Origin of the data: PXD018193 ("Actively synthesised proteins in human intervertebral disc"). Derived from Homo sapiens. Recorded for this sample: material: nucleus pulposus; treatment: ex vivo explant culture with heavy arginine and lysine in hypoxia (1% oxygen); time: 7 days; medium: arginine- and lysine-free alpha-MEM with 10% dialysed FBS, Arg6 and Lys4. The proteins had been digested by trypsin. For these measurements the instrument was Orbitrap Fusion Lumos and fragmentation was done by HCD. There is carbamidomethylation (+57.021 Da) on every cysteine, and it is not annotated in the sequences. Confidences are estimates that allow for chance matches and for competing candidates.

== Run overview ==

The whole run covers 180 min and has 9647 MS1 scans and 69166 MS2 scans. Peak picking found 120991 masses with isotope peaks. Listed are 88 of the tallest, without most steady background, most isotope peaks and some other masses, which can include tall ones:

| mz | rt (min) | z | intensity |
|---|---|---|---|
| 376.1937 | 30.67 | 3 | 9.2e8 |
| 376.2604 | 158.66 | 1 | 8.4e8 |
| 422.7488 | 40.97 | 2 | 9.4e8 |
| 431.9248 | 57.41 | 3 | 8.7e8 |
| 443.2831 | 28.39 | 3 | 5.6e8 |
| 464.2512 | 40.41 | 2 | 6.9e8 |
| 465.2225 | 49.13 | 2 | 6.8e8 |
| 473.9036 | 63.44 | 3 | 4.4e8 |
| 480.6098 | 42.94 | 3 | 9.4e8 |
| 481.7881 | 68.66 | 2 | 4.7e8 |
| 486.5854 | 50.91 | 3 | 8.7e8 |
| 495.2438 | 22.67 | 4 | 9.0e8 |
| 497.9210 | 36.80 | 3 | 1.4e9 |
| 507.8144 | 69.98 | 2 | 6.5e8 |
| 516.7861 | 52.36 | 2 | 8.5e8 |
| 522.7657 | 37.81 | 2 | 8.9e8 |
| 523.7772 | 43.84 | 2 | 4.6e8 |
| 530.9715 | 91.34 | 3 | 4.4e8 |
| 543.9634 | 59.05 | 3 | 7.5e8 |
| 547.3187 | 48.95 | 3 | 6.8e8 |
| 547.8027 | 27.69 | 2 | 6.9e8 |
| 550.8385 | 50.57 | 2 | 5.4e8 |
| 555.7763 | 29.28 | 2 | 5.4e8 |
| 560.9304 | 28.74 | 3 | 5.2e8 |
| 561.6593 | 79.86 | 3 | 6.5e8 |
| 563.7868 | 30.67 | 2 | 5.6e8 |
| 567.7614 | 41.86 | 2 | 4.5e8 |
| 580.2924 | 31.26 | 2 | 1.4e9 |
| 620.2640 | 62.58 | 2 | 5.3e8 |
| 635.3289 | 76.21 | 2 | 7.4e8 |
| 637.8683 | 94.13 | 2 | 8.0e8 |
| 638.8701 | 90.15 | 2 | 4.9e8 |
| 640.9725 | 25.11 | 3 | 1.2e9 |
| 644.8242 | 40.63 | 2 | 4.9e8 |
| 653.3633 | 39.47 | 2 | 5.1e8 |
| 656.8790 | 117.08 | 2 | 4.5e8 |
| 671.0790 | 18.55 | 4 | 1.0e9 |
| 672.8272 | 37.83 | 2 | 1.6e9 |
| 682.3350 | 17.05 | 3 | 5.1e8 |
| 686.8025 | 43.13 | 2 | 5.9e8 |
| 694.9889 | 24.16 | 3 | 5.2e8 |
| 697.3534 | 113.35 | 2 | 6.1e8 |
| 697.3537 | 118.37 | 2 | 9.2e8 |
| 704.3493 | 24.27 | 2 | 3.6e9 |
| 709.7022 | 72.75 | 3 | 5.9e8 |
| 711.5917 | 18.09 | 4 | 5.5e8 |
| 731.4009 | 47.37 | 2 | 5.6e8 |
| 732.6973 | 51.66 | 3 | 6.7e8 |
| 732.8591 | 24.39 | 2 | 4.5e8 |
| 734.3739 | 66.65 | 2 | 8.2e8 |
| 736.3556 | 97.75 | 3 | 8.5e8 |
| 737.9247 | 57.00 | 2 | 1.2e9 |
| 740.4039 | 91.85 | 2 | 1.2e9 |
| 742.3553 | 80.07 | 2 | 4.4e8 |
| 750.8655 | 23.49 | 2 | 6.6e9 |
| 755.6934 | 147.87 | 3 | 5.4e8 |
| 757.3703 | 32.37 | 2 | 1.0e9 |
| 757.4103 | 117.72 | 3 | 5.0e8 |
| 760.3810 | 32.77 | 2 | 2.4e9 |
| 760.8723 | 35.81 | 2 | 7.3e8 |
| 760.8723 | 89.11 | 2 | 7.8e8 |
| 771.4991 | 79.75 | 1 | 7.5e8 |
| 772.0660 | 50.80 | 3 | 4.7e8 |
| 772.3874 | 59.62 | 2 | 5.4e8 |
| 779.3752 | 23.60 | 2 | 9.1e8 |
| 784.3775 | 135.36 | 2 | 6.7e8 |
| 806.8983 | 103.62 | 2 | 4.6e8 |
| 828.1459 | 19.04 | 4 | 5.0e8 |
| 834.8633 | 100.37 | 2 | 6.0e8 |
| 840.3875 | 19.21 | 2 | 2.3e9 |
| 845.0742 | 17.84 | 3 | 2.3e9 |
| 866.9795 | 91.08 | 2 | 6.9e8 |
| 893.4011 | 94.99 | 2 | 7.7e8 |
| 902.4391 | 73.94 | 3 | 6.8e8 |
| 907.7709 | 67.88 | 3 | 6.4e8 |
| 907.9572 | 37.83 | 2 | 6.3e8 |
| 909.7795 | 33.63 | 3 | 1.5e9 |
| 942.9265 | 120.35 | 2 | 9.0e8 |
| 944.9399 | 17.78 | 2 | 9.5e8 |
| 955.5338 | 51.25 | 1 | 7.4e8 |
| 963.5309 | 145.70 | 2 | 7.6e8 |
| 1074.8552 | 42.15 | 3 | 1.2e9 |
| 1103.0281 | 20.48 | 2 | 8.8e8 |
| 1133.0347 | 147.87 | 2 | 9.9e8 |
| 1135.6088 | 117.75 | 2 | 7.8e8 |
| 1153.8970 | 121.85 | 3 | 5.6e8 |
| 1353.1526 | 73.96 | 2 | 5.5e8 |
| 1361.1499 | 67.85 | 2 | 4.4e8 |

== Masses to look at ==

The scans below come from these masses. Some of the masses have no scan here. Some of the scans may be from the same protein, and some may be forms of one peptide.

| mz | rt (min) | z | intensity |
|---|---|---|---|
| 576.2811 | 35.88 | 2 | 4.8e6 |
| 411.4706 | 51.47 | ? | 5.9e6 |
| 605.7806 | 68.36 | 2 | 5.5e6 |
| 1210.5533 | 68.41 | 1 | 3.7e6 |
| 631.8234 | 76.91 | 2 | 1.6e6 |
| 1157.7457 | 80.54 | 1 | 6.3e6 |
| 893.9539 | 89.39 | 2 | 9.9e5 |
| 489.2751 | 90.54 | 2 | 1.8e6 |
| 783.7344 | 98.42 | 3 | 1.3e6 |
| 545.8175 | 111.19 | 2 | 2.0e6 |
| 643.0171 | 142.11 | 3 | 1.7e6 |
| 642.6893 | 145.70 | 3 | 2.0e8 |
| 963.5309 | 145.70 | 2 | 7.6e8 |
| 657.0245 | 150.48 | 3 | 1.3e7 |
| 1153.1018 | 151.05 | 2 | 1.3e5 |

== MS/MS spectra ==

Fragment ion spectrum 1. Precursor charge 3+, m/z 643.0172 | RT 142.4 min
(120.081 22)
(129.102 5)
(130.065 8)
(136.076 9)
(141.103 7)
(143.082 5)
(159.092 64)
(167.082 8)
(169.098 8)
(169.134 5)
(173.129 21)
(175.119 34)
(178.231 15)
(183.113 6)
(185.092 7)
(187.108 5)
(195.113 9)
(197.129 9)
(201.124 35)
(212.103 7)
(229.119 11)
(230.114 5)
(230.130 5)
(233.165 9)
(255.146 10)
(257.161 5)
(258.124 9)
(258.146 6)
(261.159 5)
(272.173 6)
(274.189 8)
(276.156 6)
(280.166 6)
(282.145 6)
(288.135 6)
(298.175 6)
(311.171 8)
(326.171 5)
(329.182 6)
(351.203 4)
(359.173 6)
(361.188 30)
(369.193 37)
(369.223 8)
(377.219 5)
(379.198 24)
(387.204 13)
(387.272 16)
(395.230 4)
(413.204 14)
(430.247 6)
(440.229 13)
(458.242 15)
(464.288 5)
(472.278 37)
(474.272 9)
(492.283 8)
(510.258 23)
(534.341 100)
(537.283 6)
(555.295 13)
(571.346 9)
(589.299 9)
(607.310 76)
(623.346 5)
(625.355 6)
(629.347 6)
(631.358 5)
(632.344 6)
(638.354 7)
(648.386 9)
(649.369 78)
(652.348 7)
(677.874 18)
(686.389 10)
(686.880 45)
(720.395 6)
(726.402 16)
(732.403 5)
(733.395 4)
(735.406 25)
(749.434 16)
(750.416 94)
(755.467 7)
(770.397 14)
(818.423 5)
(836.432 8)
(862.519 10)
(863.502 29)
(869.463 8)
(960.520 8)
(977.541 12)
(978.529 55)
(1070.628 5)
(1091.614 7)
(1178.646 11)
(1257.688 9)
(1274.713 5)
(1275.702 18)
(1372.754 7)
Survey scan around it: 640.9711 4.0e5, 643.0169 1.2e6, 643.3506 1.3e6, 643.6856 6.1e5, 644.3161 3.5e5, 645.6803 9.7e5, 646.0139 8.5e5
Proposed peptide: VTWAPPPSIDLTN[Deamidated]FLVR [near certain, 99%]
Annotated peaks:
  534.341 y4+
  750.416 y6+
  649.369 y5+
  607.310 PPPSID internal
  159.092 immonium W
  978.529 y8+
  686.880 y12++
  369.193 b3-H2O+
  201.124 b2+
  175.119 y1+
  863.502 y7+
  735.406 y13++
  379.198 PPPS internal
  510.258 PPSID internal
  120.081 immonium F
  173.129 a2+
  677.874 y12-H2O++
  1275.702 y11+
  726.402 y13-H2O++
  387.272 y3+
  458.242 b4+
  413.204 PSID internal
  555.295 b5+
  387.204 b3+
  440.229 b4-H2O+
  1178.646 y10+
  229.119 ID internal
  195.113 PP internal
  233.165 FL-CO internal
  1257.688 y11-H2O+
  258.124 WA internal
  169.098 AP internal
  167.082 PS-H2O internal
  960.520 y8-H2O+
  492.283 PPPSI internal
  836.432 b8+
  274.189 y2+
  185.092 PS internal
  652.348 b6+
  1372.754 y12+
  638.354 y11++
  1091.614 y9+
  141.103 AP-CO internal
  632.344 y5-NH3+
  183.113 b2-H2O+
  288.135 TW internal
  359.173 TWA internal
  537.283 b5-H2O+
  629.347 y11-H2O++
  282.145 PPS internal
  280.166 PSI-H2O internal
  298.175 PSI internal
  430.247 a4+
  261.159 FL internal
  732.403 y6-H2O+
  230.130 WA-CO internal
  623.346 PPSIDL internal
  818.423 b8-H2O+
  257.161 y2-NH3+
  733.395 y6-NH3+
  395.230 PPSI internal

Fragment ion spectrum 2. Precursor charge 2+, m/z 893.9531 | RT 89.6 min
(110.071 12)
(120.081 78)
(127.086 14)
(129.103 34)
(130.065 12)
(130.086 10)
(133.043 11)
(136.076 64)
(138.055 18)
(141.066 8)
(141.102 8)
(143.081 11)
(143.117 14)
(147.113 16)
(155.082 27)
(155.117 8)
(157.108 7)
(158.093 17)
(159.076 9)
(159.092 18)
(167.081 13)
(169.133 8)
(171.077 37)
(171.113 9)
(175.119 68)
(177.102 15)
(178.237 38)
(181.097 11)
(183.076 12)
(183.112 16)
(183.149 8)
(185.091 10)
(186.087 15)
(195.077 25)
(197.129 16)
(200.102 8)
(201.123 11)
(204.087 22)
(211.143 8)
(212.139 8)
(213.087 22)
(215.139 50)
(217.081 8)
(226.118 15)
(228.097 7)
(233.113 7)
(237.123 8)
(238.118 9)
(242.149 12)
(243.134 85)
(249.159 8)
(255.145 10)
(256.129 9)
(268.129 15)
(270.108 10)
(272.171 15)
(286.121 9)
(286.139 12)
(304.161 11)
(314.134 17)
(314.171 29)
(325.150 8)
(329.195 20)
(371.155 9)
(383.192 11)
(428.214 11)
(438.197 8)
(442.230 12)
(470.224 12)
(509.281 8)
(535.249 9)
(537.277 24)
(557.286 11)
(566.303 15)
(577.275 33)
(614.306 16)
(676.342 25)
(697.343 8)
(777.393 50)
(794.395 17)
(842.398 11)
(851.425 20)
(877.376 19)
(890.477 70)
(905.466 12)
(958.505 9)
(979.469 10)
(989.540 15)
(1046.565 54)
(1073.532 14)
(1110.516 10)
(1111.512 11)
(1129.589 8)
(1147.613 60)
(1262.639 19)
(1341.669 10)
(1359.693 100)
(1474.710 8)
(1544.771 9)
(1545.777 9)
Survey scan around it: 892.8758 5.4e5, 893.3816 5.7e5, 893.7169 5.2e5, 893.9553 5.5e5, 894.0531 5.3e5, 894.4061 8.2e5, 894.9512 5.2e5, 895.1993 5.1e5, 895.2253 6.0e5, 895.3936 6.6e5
Proposed peptide: LEANPDTGVLTVSWER [near certain, 99%]
Annotated peaks:
  1359.693 y12+
  243.134 b2+
  890.477 y7+
  175.119 y1+
  1147.613 y10+
  1046.565 y9+
  215.139 a2+
  777.393 y6+
  577.275 y4+
  314.171 b3+
  676.342 y5+
  1262.639 y11+
  159.092 immonium W
  314.134 PDT internal
  158.093 y1-NH3+
  989.540 y8+
  470.224 PDTGV internal
  304.161 y2+
  428.214 b4+
  1545.777 y14+ isotope
  371.155 PDTG internal
  1544.771 y14+
  157.108 y1-H2O+

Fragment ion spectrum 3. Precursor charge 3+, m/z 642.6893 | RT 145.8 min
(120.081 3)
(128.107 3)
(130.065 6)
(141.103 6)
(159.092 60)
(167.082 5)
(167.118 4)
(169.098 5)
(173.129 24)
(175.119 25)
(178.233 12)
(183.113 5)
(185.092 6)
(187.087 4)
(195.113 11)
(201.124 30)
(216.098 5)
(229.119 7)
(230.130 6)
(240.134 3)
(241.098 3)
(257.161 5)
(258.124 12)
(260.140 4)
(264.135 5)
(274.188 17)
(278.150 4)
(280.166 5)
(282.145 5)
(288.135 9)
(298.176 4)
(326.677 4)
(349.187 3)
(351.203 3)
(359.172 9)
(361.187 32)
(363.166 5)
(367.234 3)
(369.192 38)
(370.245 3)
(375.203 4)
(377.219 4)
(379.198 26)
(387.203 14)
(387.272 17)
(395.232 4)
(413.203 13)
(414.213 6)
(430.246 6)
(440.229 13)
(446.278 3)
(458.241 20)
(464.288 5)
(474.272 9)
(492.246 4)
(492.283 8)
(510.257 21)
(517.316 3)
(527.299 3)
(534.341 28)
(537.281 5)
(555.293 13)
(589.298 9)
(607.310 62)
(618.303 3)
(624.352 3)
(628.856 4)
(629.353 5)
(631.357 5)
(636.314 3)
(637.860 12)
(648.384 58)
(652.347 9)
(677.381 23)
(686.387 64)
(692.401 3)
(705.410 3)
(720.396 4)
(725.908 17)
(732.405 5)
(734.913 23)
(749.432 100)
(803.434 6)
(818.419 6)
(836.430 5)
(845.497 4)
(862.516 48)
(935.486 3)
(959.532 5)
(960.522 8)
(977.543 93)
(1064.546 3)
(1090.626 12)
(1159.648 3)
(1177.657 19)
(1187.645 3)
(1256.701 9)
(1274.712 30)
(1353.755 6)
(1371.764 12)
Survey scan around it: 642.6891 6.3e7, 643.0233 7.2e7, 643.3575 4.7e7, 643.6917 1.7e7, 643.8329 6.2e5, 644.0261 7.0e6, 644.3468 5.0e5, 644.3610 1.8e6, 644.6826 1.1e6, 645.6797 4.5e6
Against scan 1, this peptide measures about 0.98 Da lighter. Recurring here: that scan's b4+, b5+, b6+, b8+, y1+, y2+, y3+ and y4+. Moved by the same mass: that scan's y5+ to 648.384, y6+ to 749.432, y7+ to 862.516, y8+ to 977.543, y9+ to 1090.626.
Proposed peptide: VTWAPPPSIDLTNFLVR [near certain, 99%]
Annotated peaks:
  749.432 y6+
  977.543 y8+
  686.387 y12++
  607.310 PPPSID internal
  159.092 immonium W
  648.384 y5+
  862.516 y7+
  369.192 b3-H2O+
  201.124 b2+
  1274.712 y11+
  534.341 y4+
  379.198 PPPS internal
  175.119 y1+
  173.129 a2+
  734.913 y13++
  677.381 y12-H2O++
  510.257 PPSID internal
  458.241 b4+
  1177.657 y10+
  274.188 y2+
  725.908 y13-H2O++
  387.272 y3+
  387.203 b3+
  413.203 PSID internal
  440.229 b4-H2O+
  555.293 b5+
  1090.626 y9+
  1371.764 y12+
  637.860 y11++
  258.124 WA internal
  195.113 PP internal
  1256.701 y11-H2O+
  359.172 TWA internal
  652.347 b6+
  474.272 NFLV internal
  288.135 TW internal
  492.283 PPPSI internal
  960.522 y8-NH3+
  229.119 ID internal
  141.103 AP-CO internal
  230.130 WA-CO internal
  185.092 PS internal
  430.246 a4+
  1353.755 y12-H2O+
  818.419 b8-H2O+
  631.357 y5-NH3+
  836.430 b8+
  363.166 TNF internal
  264.135 PPS-H2O internal
  280.166 PSI-H2O internal
  282.145 PPS internal
  537.281 b5-H2O+
  732.405 y6-NH3+
  167.082 PS-H2O internal
  216.098 TN internal
  257.161 y2-NH3+
  959.532 y8-H2O+
  629.353 y11-NH3++
  169.098 AP internal
  183.113 b2-H2O+
  167.118 PP-CO internal
  628.856 y11-H2O++
  260.140 TW-CO internal
  395.232 PPSI internal
  375.203 NFL internal
  845.497 y7-NH3+
  298.176 PSI internal
  1159.648 y10-H2O+
  370.245 y3-NH3+
  1064.546 b10+
  624.352 a6+
  517.316 y4-NH3+
  120.081 immonium F
  527.299 a5+

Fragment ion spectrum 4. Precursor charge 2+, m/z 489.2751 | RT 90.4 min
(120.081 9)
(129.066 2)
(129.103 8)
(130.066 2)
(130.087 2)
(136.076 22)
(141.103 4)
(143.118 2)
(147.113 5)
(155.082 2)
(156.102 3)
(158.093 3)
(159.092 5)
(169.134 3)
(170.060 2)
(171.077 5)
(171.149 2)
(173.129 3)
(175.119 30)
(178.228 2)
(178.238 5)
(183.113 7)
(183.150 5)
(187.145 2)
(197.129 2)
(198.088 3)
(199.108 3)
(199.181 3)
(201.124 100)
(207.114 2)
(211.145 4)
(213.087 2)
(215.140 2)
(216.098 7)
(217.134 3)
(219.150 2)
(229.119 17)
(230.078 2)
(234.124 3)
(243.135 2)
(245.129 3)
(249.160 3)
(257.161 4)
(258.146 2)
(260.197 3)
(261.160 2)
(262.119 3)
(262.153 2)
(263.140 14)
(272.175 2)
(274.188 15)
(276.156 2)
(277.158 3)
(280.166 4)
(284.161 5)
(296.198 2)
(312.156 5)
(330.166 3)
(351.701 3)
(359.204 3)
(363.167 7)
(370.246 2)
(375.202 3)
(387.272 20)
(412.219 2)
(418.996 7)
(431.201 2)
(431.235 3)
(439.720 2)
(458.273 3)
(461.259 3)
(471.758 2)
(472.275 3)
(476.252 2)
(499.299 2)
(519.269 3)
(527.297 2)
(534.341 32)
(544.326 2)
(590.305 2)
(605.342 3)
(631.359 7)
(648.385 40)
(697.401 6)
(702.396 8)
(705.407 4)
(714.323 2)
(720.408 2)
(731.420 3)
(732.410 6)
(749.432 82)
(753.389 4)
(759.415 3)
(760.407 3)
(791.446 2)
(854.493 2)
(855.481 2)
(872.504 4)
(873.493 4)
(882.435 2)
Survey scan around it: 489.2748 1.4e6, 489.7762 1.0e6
Relative to scan 3, this peptide measures about 948.51 Da lighter. Shared peaks include that scan's y1+, y2+, y3+, y4+, y5+ and y6+.
Proposed peptide: DLTNFLVR [near certain, 99%]
Annotated peaks:
  201.124 a2+
  749.432 y6+
  648.385 y5+
  534.341 y4+
  175.119 y1+
  387.272 y3+
  229.119 b2+
  274.188 y2+
  120.081 immonium F
  631.359 y5-NH3+
  363.167 TNF internal
  216.098 TN internal
  732.410 y6-NH3+
  312.156 b3-H2O+
  257.161 y2-NH3+
  158.093 y1-NH3+
  375.202 NFL internal
  330.166 b3+
  731.420 y6-H2O+
  262.119 NF internal
  234.124 NF-CO internal
  198.088 TN-H2O internal
  370.246 y3-NH3+
  476.252 LTNF internal
  187.145 LT-CO internal
  215.140 LT internal
  261.160 FL internal
  197.129 LT-H2O internal

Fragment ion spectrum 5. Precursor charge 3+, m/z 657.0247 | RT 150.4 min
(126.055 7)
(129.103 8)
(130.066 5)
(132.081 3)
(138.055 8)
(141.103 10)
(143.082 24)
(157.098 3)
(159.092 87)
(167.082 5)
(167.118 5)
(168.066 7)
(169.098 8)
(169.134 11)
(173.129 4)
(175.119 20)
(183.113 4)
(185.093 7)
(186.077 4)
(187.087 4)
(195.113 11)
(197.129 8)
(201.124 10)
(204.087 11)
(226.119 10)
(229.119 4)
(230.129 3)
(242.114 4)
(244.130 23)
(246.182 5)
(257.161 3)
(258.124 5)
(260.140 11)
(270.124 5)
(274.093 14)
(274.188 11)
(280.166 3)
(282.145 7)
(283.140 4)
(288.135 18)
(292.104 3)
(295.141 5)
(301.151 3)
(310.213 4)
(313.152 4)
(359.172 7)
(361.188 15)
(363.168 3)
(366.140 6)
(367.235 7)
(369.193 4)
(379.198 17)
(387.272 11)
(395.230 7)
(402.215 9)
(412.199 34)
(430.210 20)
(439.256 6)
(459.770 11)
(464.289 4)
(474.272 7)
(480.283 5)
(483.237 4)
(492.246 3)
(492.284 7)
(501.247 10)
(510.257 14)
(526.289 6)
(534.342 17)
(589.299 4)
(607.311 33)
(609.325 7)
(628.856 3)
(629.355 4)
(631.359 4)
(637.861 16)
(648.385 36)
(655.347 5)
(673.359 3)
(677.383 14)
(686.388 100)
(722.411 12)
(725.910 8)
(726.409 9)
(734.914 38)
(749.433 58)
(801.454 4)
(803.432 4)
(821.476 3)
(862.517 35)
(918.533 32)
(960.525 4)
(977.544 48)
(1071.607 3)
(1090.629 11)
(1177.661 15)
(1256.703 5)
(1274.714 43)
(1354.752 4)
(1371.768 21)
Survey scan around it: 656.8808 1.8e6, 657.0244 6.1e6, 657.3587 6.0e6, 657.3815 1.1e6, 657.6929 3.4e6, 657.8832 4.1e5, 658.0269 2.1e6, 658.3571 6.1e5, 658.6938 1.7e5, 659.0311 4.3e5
Relative to scan 3, this peptide measures about 43.01 Da heavier. Recurring here: that scan's y8+, y9+, y10+, y11+, y11++, y12+, y12++ and y13++. Moved by the same mass: scan 3's b2+ to 244.130, b3+ to 430.210, b4+ to 501.247.
Proposed peptide: [Carbamyl]-VTWAPPPSIDLTNFLVR [likely, 80%]
Annotated peaks:
  686.388 y12++
  159.092 immonium W
  749.433 y6+
  977.544 y8+
  1274.714 y11+
  734.914 y13++
  648.385 y5+
  862.517 y7+
  412.199 b3-H2O+
  607.311 PPPSID internal
  143.082 b1+
  244.130 b2+
  1371.768 y12+
  175.119 y1+
  430.210 b3+
  288.135 TW internal
  379.198 PPPS internal
  534.342 y4+
  637.861 y11++
  1177.661 y10+
  677.383 y12-H2O++
  510.257 PPSID internal
  387.272 y3+
  195.113 PP internal
  274.188 y2+
  1090.629 y9+
  260.140 TW-CO internal
  201.124 SI internal
  501.247 b4+
  141.103 AP-CO internal
  226.119 b2-H2O+
  726.409 y13-H2O++ isotope
  402.215 a3+
  725.910 y13-H2O++
  169.098 AP internal
  185.093 PS internal
  282.145 PPS internal
  492.284 PPPSI internal
  395.230 PPSI internal
  359.172 TWA internal
  474.272 NFLV internal
  526.289 PSIDL internal
  167.118 PP-CO internal
  1256.703 y11-H2O+
  270.124 TW-H2O internal
  258.124 WA internal
  167.082 PS-H2O internal
  229.119 ID internal
  483.237 b4-H2O+
  173.129 SI-CO internal
  631.359 y5-NH3+
  960.525 y8-NH3+
  183.113 SI-H2O internal
  1354.752 y12-NH3+
  629.355 y11-H2O++ isotope
  628.856 y11-H2O++
  257.161 y2-NH3+
  363.168 TNF internal
  157.098 PS-CO internal
  230.129 WA-CO internal

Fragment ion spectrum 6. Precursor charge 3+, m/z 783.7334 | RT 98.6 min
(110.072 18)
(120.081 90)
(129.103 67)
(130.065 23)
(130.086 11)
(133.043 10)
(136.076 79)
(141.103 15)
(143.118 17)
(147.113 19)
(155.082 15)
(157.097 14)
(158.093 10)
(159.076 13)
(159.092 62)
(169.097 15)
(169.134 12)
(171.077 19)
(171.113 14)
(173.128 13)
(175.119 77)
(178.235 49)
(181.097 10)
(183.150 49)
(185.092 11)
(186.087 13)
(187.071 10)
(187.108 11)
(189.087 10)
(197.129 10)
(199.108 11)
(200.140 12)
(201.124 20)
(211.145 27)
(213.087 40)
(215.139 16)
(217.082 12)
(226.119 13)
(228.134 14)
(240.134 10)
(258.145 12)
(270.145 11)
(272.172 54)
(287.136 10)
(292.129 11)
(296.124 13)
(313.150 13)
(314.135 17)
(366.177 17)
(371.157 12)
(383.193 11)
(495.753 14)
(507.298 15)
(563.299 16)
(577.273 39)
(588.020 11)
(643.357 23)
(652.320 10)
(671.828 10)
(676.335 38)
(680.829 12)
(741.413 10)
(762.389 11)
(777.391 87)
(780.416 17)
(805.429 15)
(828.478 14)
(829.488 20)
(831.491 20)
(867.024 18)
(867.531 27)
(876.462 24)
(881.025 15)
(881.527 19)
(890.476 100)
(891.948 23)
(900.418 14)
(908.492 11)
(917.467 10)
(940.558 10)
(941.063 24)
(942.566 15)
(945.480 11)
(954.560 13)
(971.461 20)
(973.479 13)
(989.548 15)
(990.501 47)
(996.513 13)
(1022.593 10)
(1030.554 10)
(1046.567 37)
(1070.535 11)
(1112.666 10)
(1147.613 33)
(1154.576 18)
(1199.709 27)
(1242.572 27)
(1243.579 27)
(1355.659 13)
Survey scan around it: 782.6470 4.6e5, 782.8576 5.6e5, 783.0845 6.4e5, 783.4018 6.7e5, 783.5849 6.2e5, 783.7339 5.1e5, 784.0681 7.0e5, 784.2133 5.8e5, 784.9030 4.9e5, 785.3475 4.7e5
Relative to scan 2, this peptide measures about 562.29 Da heavier. The peaks in common include scan 2's y1+, y4+, y5+, y6+, y7+, y8+, y9+ and y10+. Moved by the same mass: scan 2's b2+ to 805.429 (b7+ here), b3+ to 876.462 (b8+ here), b4+ to 990.501 (b9+ here).
Proposed peptide: PTNLHLEANPDTGVLTVSWER [near certain, 99%]
Annotated peaks:
  890.476 y7+
  777.391 y6+
  175.119 y1+
  159.092 immonium W
  990.501 b9+
  577.273 y4+
  676.335 y5+
  1046.567 y9+
  1147.613 y10+
  876.462 b8+
  110.072 immonium H
  314.135 PDT internal
  563.299 b5+
  989.548 y8+
  805.429 b7+
  171.113 a2+
  495.753 b9++
  973.479 b9-NH3+
  296.124 b3-NH3+
  313.150 b3+
  371.157 PDTG internal
  258.145 TGV internal
  680.829 b13++
  199.108 b2+
  1070.535 b10-NH3+
  181.097 b2-H2O+
  287.136 y2-NH3+
  671.828 b13-H2O++
  652.320 b12++
  158.093 y1-NH3+
  240.134 TGV-H2O internal

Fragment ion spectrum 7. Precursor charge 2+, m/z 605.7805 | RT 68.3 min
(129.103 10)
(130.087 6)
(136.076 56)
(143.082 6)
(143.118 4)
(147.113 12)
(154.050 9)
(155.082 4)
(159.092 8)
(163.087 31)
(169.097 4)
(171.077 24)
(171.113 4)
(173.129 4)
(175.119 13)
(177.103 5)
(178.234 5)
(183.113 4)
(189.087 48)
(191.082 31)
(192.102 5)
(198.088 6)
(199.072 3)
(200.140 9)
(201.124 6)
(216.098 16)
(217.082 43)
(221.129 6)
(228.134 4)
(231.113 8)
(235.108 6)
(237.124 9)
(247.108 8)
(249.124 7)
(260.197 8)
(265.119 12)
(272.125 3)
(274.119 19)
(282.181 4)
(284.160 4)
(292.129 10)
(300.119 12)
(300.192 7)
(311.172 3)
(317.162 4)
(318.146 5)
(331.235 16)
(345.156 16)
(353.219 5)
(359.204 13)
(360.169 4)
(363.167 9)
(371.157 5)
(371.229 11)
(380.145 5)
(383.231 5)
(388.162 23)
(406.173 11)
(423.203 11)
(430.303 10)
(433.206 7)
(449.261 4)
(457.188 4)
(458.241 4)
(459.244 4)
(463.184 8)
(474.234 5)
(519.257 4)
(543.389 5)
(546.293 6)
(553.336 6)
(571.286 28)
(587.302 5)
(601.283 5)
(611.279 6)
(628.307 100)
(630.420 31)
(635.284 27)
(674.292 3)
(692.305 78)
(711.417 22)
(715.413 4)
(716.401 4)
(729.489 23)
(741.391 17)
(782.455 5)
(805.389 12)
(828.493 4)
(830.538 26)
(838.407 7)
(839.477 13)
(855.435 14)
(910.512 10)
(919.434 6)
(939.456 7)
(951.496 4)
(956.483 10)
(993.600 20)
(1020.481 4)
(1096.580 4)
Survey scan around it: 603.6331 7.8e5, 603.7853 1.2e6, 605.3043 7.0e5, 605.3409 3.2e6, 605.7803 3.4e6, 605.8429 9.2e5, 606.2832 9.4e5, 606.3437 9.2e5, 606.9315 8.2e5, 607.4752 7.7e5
Proposed peptide: [Carbamyl]-FTNIGPDTM[Oxidation]R [very likely, 90%]
Annotated peaks:
  628.307 y6-CH4SO+
  692.305 y6+
  191.082 b1+
  163.087 a1+
  571.286 y5-CH4SO+
  635.284 y5+
  388.162 b3-H2O+
  274.119 b2-H2O+
  741.391 y7-CH4SO+
  855.435 y8-CH4SO+
  359.204 y3-CH4SO+
  175.119 y1+
  805.389 y7+
  406.173 b3+
  423.203 y3+
  292.129 b2+
  956.483 y9-CH4SO+
  919.434 y8+
  318.146 y5++
  371.157 GPDT internal
  474.234 y4-CH4SO+
  519.257 b4+
  1020.481 y9+
  674.292 y6-H2O+

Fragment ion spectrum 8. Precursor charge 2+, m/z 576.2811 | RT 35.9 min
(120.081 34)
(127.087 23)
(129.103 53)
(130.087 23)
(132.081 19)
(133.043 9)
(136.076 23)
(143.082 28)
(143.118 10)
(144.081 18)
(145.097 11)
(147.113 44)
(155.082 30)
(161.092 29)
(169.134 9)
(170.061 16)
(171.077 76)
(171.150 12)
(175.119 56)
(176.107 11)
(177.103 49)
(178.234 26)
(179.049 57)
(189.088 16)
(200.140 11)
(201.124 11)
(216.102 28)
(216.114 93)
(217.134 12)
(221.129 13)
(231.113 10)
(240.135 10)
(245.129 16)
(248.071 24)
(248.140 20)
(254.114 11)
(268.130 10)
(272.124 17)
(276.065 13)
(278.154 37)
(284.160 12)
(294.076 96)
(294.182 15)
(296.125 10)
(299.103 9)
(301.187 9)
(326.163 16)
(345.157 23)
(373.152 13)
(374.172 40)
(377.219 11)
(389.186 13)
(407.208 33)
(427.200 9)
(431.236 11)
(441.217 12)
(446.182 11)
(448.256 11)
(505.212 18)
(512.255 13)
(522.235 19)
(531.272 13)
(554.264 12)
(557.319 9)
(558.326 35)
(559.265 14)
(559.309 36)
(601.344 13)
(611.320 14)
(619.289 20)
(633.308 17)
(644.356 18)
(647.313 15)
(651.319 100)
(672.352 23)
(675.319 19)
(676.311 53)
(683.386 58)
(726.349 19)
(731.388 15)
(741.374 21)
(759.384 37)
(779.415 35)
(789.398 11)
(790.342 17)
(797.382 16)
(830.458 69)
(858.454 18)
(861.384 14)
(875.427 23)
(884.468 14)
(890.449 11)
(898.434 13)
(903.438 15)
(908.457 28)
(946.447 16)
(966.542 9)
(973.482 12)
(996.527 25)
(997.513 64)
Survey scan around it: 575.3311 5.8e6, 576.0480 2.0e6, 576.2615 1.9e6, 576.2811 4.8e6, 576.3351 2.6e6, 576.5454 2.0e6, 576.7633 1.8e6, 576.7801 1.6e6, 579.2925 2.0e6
Proposed peptide: FTNIGPDTMR [very likely, 90%]
Annotated peaks:
  175.119 y1+
  676.311 y6+
  120.081 immonium F
  407.208 y3+
  345.157 b3-H2O+
  619.289 y5+
  522.235 y4+
  505.212 y4-NH3+
  903.438 y8+
  221.129 a2+
  789.398 y7+
  231.113 b2-H2O+

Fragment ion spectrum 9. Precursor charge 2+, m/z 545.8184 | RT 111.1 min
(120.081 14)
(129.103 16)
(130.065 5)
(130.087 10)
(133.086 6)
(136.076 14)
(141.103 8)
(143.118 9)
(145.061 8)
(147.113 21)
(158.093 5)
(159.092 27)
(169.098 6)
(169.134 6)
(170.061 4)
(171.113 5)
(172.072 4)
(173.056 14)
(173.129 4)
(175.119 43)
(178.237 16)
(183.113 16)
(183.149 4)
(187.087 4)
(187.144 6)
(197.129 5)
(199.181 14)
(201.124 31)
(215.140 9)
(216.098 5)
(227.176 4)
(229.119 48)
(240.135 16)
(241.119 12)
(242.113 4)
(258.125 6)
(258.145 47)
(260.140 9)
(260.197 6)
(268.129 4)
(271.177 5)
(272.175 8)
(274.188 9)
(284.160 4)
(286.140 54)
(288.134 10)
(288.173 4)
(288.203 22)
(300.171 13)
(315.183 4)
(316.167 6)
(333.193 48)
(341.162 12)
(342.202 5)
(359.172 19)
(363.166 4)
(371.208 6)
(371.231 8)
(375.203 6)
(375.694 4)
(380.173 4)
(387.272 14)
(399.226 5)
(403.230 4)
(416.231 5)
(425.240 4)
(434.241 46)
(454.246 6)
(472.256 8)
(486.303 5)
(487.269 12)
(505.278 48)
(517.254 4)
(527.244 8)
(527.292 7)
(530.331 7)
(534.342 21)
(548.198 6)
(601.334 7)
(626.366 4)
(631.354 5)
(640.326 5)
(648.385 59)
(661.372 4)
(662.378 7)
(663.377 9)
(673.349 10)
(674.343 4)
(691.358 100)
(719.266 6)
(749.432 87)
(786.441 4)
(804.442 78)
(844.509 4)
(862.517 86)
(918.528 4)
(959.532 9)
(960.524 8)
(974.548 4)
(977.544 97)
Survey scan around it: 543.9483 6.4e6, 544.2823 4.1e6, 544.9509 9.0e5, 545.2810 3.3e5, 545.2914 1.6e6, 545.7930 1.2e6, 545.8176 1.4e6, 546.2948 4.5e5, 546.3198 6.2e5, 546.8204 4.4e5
Against scan 4, the neutral mass is about 113.09 Da heavier. Shared peaks include that scan's y1+, y2+, y3+, y4+, y5+ and y6+. Moved by the same mass: that scan's b2+ to 342.202 (b3+ here).
Proposed peptide: IDLTNFLVR [near certain, 99%]
Annotated peaks:
  977.544 y8+
  749.432 y6+
  862.517 y7+
  648.385 y5+
  229.119 b2+
  175.119 y1+
  201.124 a2+
  534.342 y4+
  120.081 immonium F
  387.272 y3+
  274.188 y2+
  959.532 y8-H2O+
  960.524 y8-NH3+
  375.203 NFL internal
  631.354 y5-NH3+
  158.093 y1-NH3+
  342.202 b3+
  844.509 y7-H2O+
  363.166 TNF internal
  425.240 b4-H2O+

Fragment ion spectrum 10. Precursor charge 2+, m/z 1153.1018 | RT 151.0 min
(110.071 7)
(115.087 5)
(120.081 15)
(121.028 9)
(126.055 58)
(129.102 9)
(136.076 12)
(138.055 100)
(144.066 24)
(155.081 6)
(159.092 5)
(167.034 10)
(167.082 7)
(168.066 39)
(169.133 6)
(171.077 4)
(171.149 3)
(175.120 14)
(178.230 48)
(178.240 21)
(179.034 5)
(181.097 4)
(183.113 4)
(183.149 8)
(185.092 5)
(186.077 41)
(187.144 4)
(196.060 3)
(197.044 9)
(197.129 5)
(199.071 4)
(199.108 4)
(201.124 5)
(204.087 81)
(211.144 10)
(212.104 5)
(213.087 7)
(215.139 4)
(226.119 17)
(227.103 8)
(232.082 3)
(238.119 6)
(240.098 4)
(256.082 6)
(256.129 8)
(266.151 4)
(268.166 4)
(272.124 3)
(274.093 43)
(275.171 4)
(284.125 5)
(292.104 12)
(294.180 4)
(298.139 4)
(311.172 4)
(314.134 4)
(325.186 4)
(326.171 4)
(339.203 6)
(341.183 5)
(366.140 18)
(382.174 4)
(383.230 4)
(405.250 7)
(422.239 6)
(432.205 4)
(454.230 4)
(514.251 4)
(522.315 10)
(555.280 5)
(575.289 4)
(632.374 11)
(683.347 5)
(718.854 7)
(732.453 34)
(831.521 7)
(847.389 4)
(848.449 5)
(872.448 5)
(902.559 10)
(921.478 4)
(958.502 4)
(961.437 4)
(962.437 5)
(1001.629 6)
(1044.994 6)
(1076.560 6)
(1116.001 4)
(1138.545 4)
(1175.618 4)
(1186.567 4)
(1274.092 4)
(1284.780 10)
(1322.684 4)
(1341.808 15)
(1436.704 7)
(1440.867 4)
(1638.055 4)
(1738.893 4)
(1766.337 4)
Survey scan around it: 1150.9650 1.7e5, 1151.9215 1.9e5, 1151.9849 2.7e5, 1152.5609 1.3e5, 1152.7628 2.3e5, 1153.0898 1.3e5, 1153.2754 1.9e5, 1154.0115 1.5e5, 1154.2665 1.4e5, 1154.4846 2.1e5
Proposed peptide: EVPQLTDLSFVDITDSSIGLR [toss-up, 55%]
Annotated peaks:
  120.081 immonium F
  175.120 y1+
  632.374 y6+
  1076.560 y10+
  848.449 y8+
  201.124 a2+
  454.230 b4+
  1175.618 y11+
  326.171 b3+
  1738.893 y16+

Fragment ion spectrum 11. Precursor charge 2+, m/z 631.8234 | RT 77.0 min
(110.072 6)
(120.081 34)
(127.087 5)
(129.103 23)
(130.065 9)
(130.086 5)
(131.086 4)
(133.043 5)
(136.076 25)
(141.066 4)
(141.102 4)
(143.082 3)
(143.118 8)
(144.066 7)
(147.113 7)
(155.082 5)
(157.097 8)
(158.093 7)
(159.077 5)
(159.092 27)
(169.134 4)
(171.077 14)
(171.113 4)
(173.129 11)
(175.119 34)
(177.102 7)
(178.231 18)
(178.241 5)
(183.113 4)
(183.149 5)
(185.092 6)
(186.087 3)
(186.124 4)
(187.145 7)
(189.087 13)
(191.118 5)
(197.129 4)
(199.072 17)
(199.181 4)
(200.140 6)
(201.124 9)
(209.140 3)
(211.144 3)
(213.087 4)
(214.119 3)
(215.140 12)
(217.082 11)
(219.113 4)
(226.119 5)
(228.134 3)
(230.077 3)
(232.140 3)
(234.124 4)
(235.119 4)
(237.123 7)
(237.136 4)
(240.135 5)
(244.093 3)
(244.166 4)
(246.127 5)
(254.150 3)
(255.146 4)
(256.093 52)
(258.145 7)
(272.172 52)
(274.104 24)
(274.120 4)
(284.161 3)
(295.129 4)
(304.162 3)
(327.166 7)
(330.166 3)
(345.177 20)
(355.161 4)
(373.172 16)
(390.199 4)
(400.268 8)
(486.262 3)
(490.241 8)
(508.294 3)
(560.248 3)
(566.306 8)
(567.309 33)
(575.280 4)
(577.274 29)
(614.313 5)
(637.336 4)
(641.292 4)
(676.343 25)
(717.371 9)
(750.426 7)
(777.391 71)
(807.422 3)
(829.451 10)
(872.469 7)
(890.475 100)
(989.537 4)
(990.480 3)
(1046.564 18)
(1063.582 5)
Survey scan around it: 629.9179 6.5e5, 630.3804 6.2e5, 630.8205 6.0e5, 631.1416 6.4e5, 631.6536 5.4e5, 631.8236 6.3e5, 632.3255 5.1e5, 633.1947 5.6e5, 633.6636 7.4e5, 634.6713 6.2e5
Compared with scan 2, the neutral mass is about 524.26 Da lighter. Recurring here: that scan's y1+, y2+, y4+, y5+, y6+, y7+, y8+ and y9+.
Proposed peptide: DTGVLTVSWER [near certain, 99%]
Annotated peaks:
  890.475 y7+
  777.391 y6+
  256.093 b3-H2O+
  175.119 y1+
  577.274 y4+
  159.092 immonium W
  676.343 y5+
  274.104 b3+
  129.103 GV-CO internal
  345.177 a4+
  1046.564 y9+
  199.072 b2-H2O+
  373.172 b4+
  189.087 a2+
  215.140 LT internal
  173.129 TV-CO internal
  217.082 b2+
  201.124 TV internal
  157.097 GV internal
  490.241 y3+
  872.469 y7-H2O+
  158.093 y1-NH3+
  258.145 TGV internal
  187.145 LT-CO internal
  240.135 TGV-H2O internal
  159.077 TG internal
  197.129 LT-H2O internal
  183.113 TV-H2O internal
  274.120 SW internal
  989.537 y8+
  141.066 TG-H2O internal
  355.161 b4-H2O+
  486.262 b5+
  304.162 y2+
  560.248 y4-NH3+

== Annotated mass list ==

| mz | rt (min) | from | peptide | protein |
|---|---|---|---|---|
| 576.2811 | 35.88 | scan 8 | FTNIGPDTMR | FN1 |
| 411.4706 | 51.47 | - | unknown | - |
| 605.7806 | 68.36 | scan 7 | [Carbamyl]-FTNIGPDTM[Oxidation]R | FN1 |
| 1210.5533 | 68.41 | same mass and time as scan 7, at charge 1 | [Carbamyl]-FTNIGPDTM[Oxidation]R | FN1 |
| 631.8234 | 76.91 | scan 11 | DTGVLTVSWER | FN1 |
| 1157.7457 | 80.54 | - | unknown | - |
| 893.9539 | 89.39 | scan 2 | LEANPDTGVLTVSWER | FN1 |
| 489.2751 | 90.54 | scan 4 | DLTNFLVR | FN1 |
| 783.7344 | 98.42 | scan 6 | PTNLHLEANPDTGVLTVSWER | FN1 |
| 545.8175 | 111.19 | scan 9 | IDLTNFLVR | FN1 |
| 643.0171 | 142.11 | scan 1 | VTWAPPPSIDLTN[Deamidated]FLVR | FN1 |
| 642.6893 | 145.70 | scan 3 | VTWAPPPSIDLTNFLVR | FN1 |
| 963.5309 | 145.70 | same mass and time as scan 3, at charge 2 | VTWAPPPSIDLTNFLVR | FN1 |
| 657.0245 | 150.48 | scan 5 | [Carbamyl]-VTWAPPPSIDLTNFLVR (uncertain) | FN1, if the peptide is right |
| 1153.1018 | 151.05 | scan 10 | EVPQLTDLSFVDITDSSIGLR (uncertain) | FN1, if the peptide is right |

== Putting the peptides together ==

- Scans 1, 2, 3, 4, 6, 7, 8, 9 and 11: 7 peptides of Fibronectin (FN1, P02751). These scans cover residues 1177-1197 and 1366-1392 of its 2477 residues. Scans 5 and 10 may belong here too.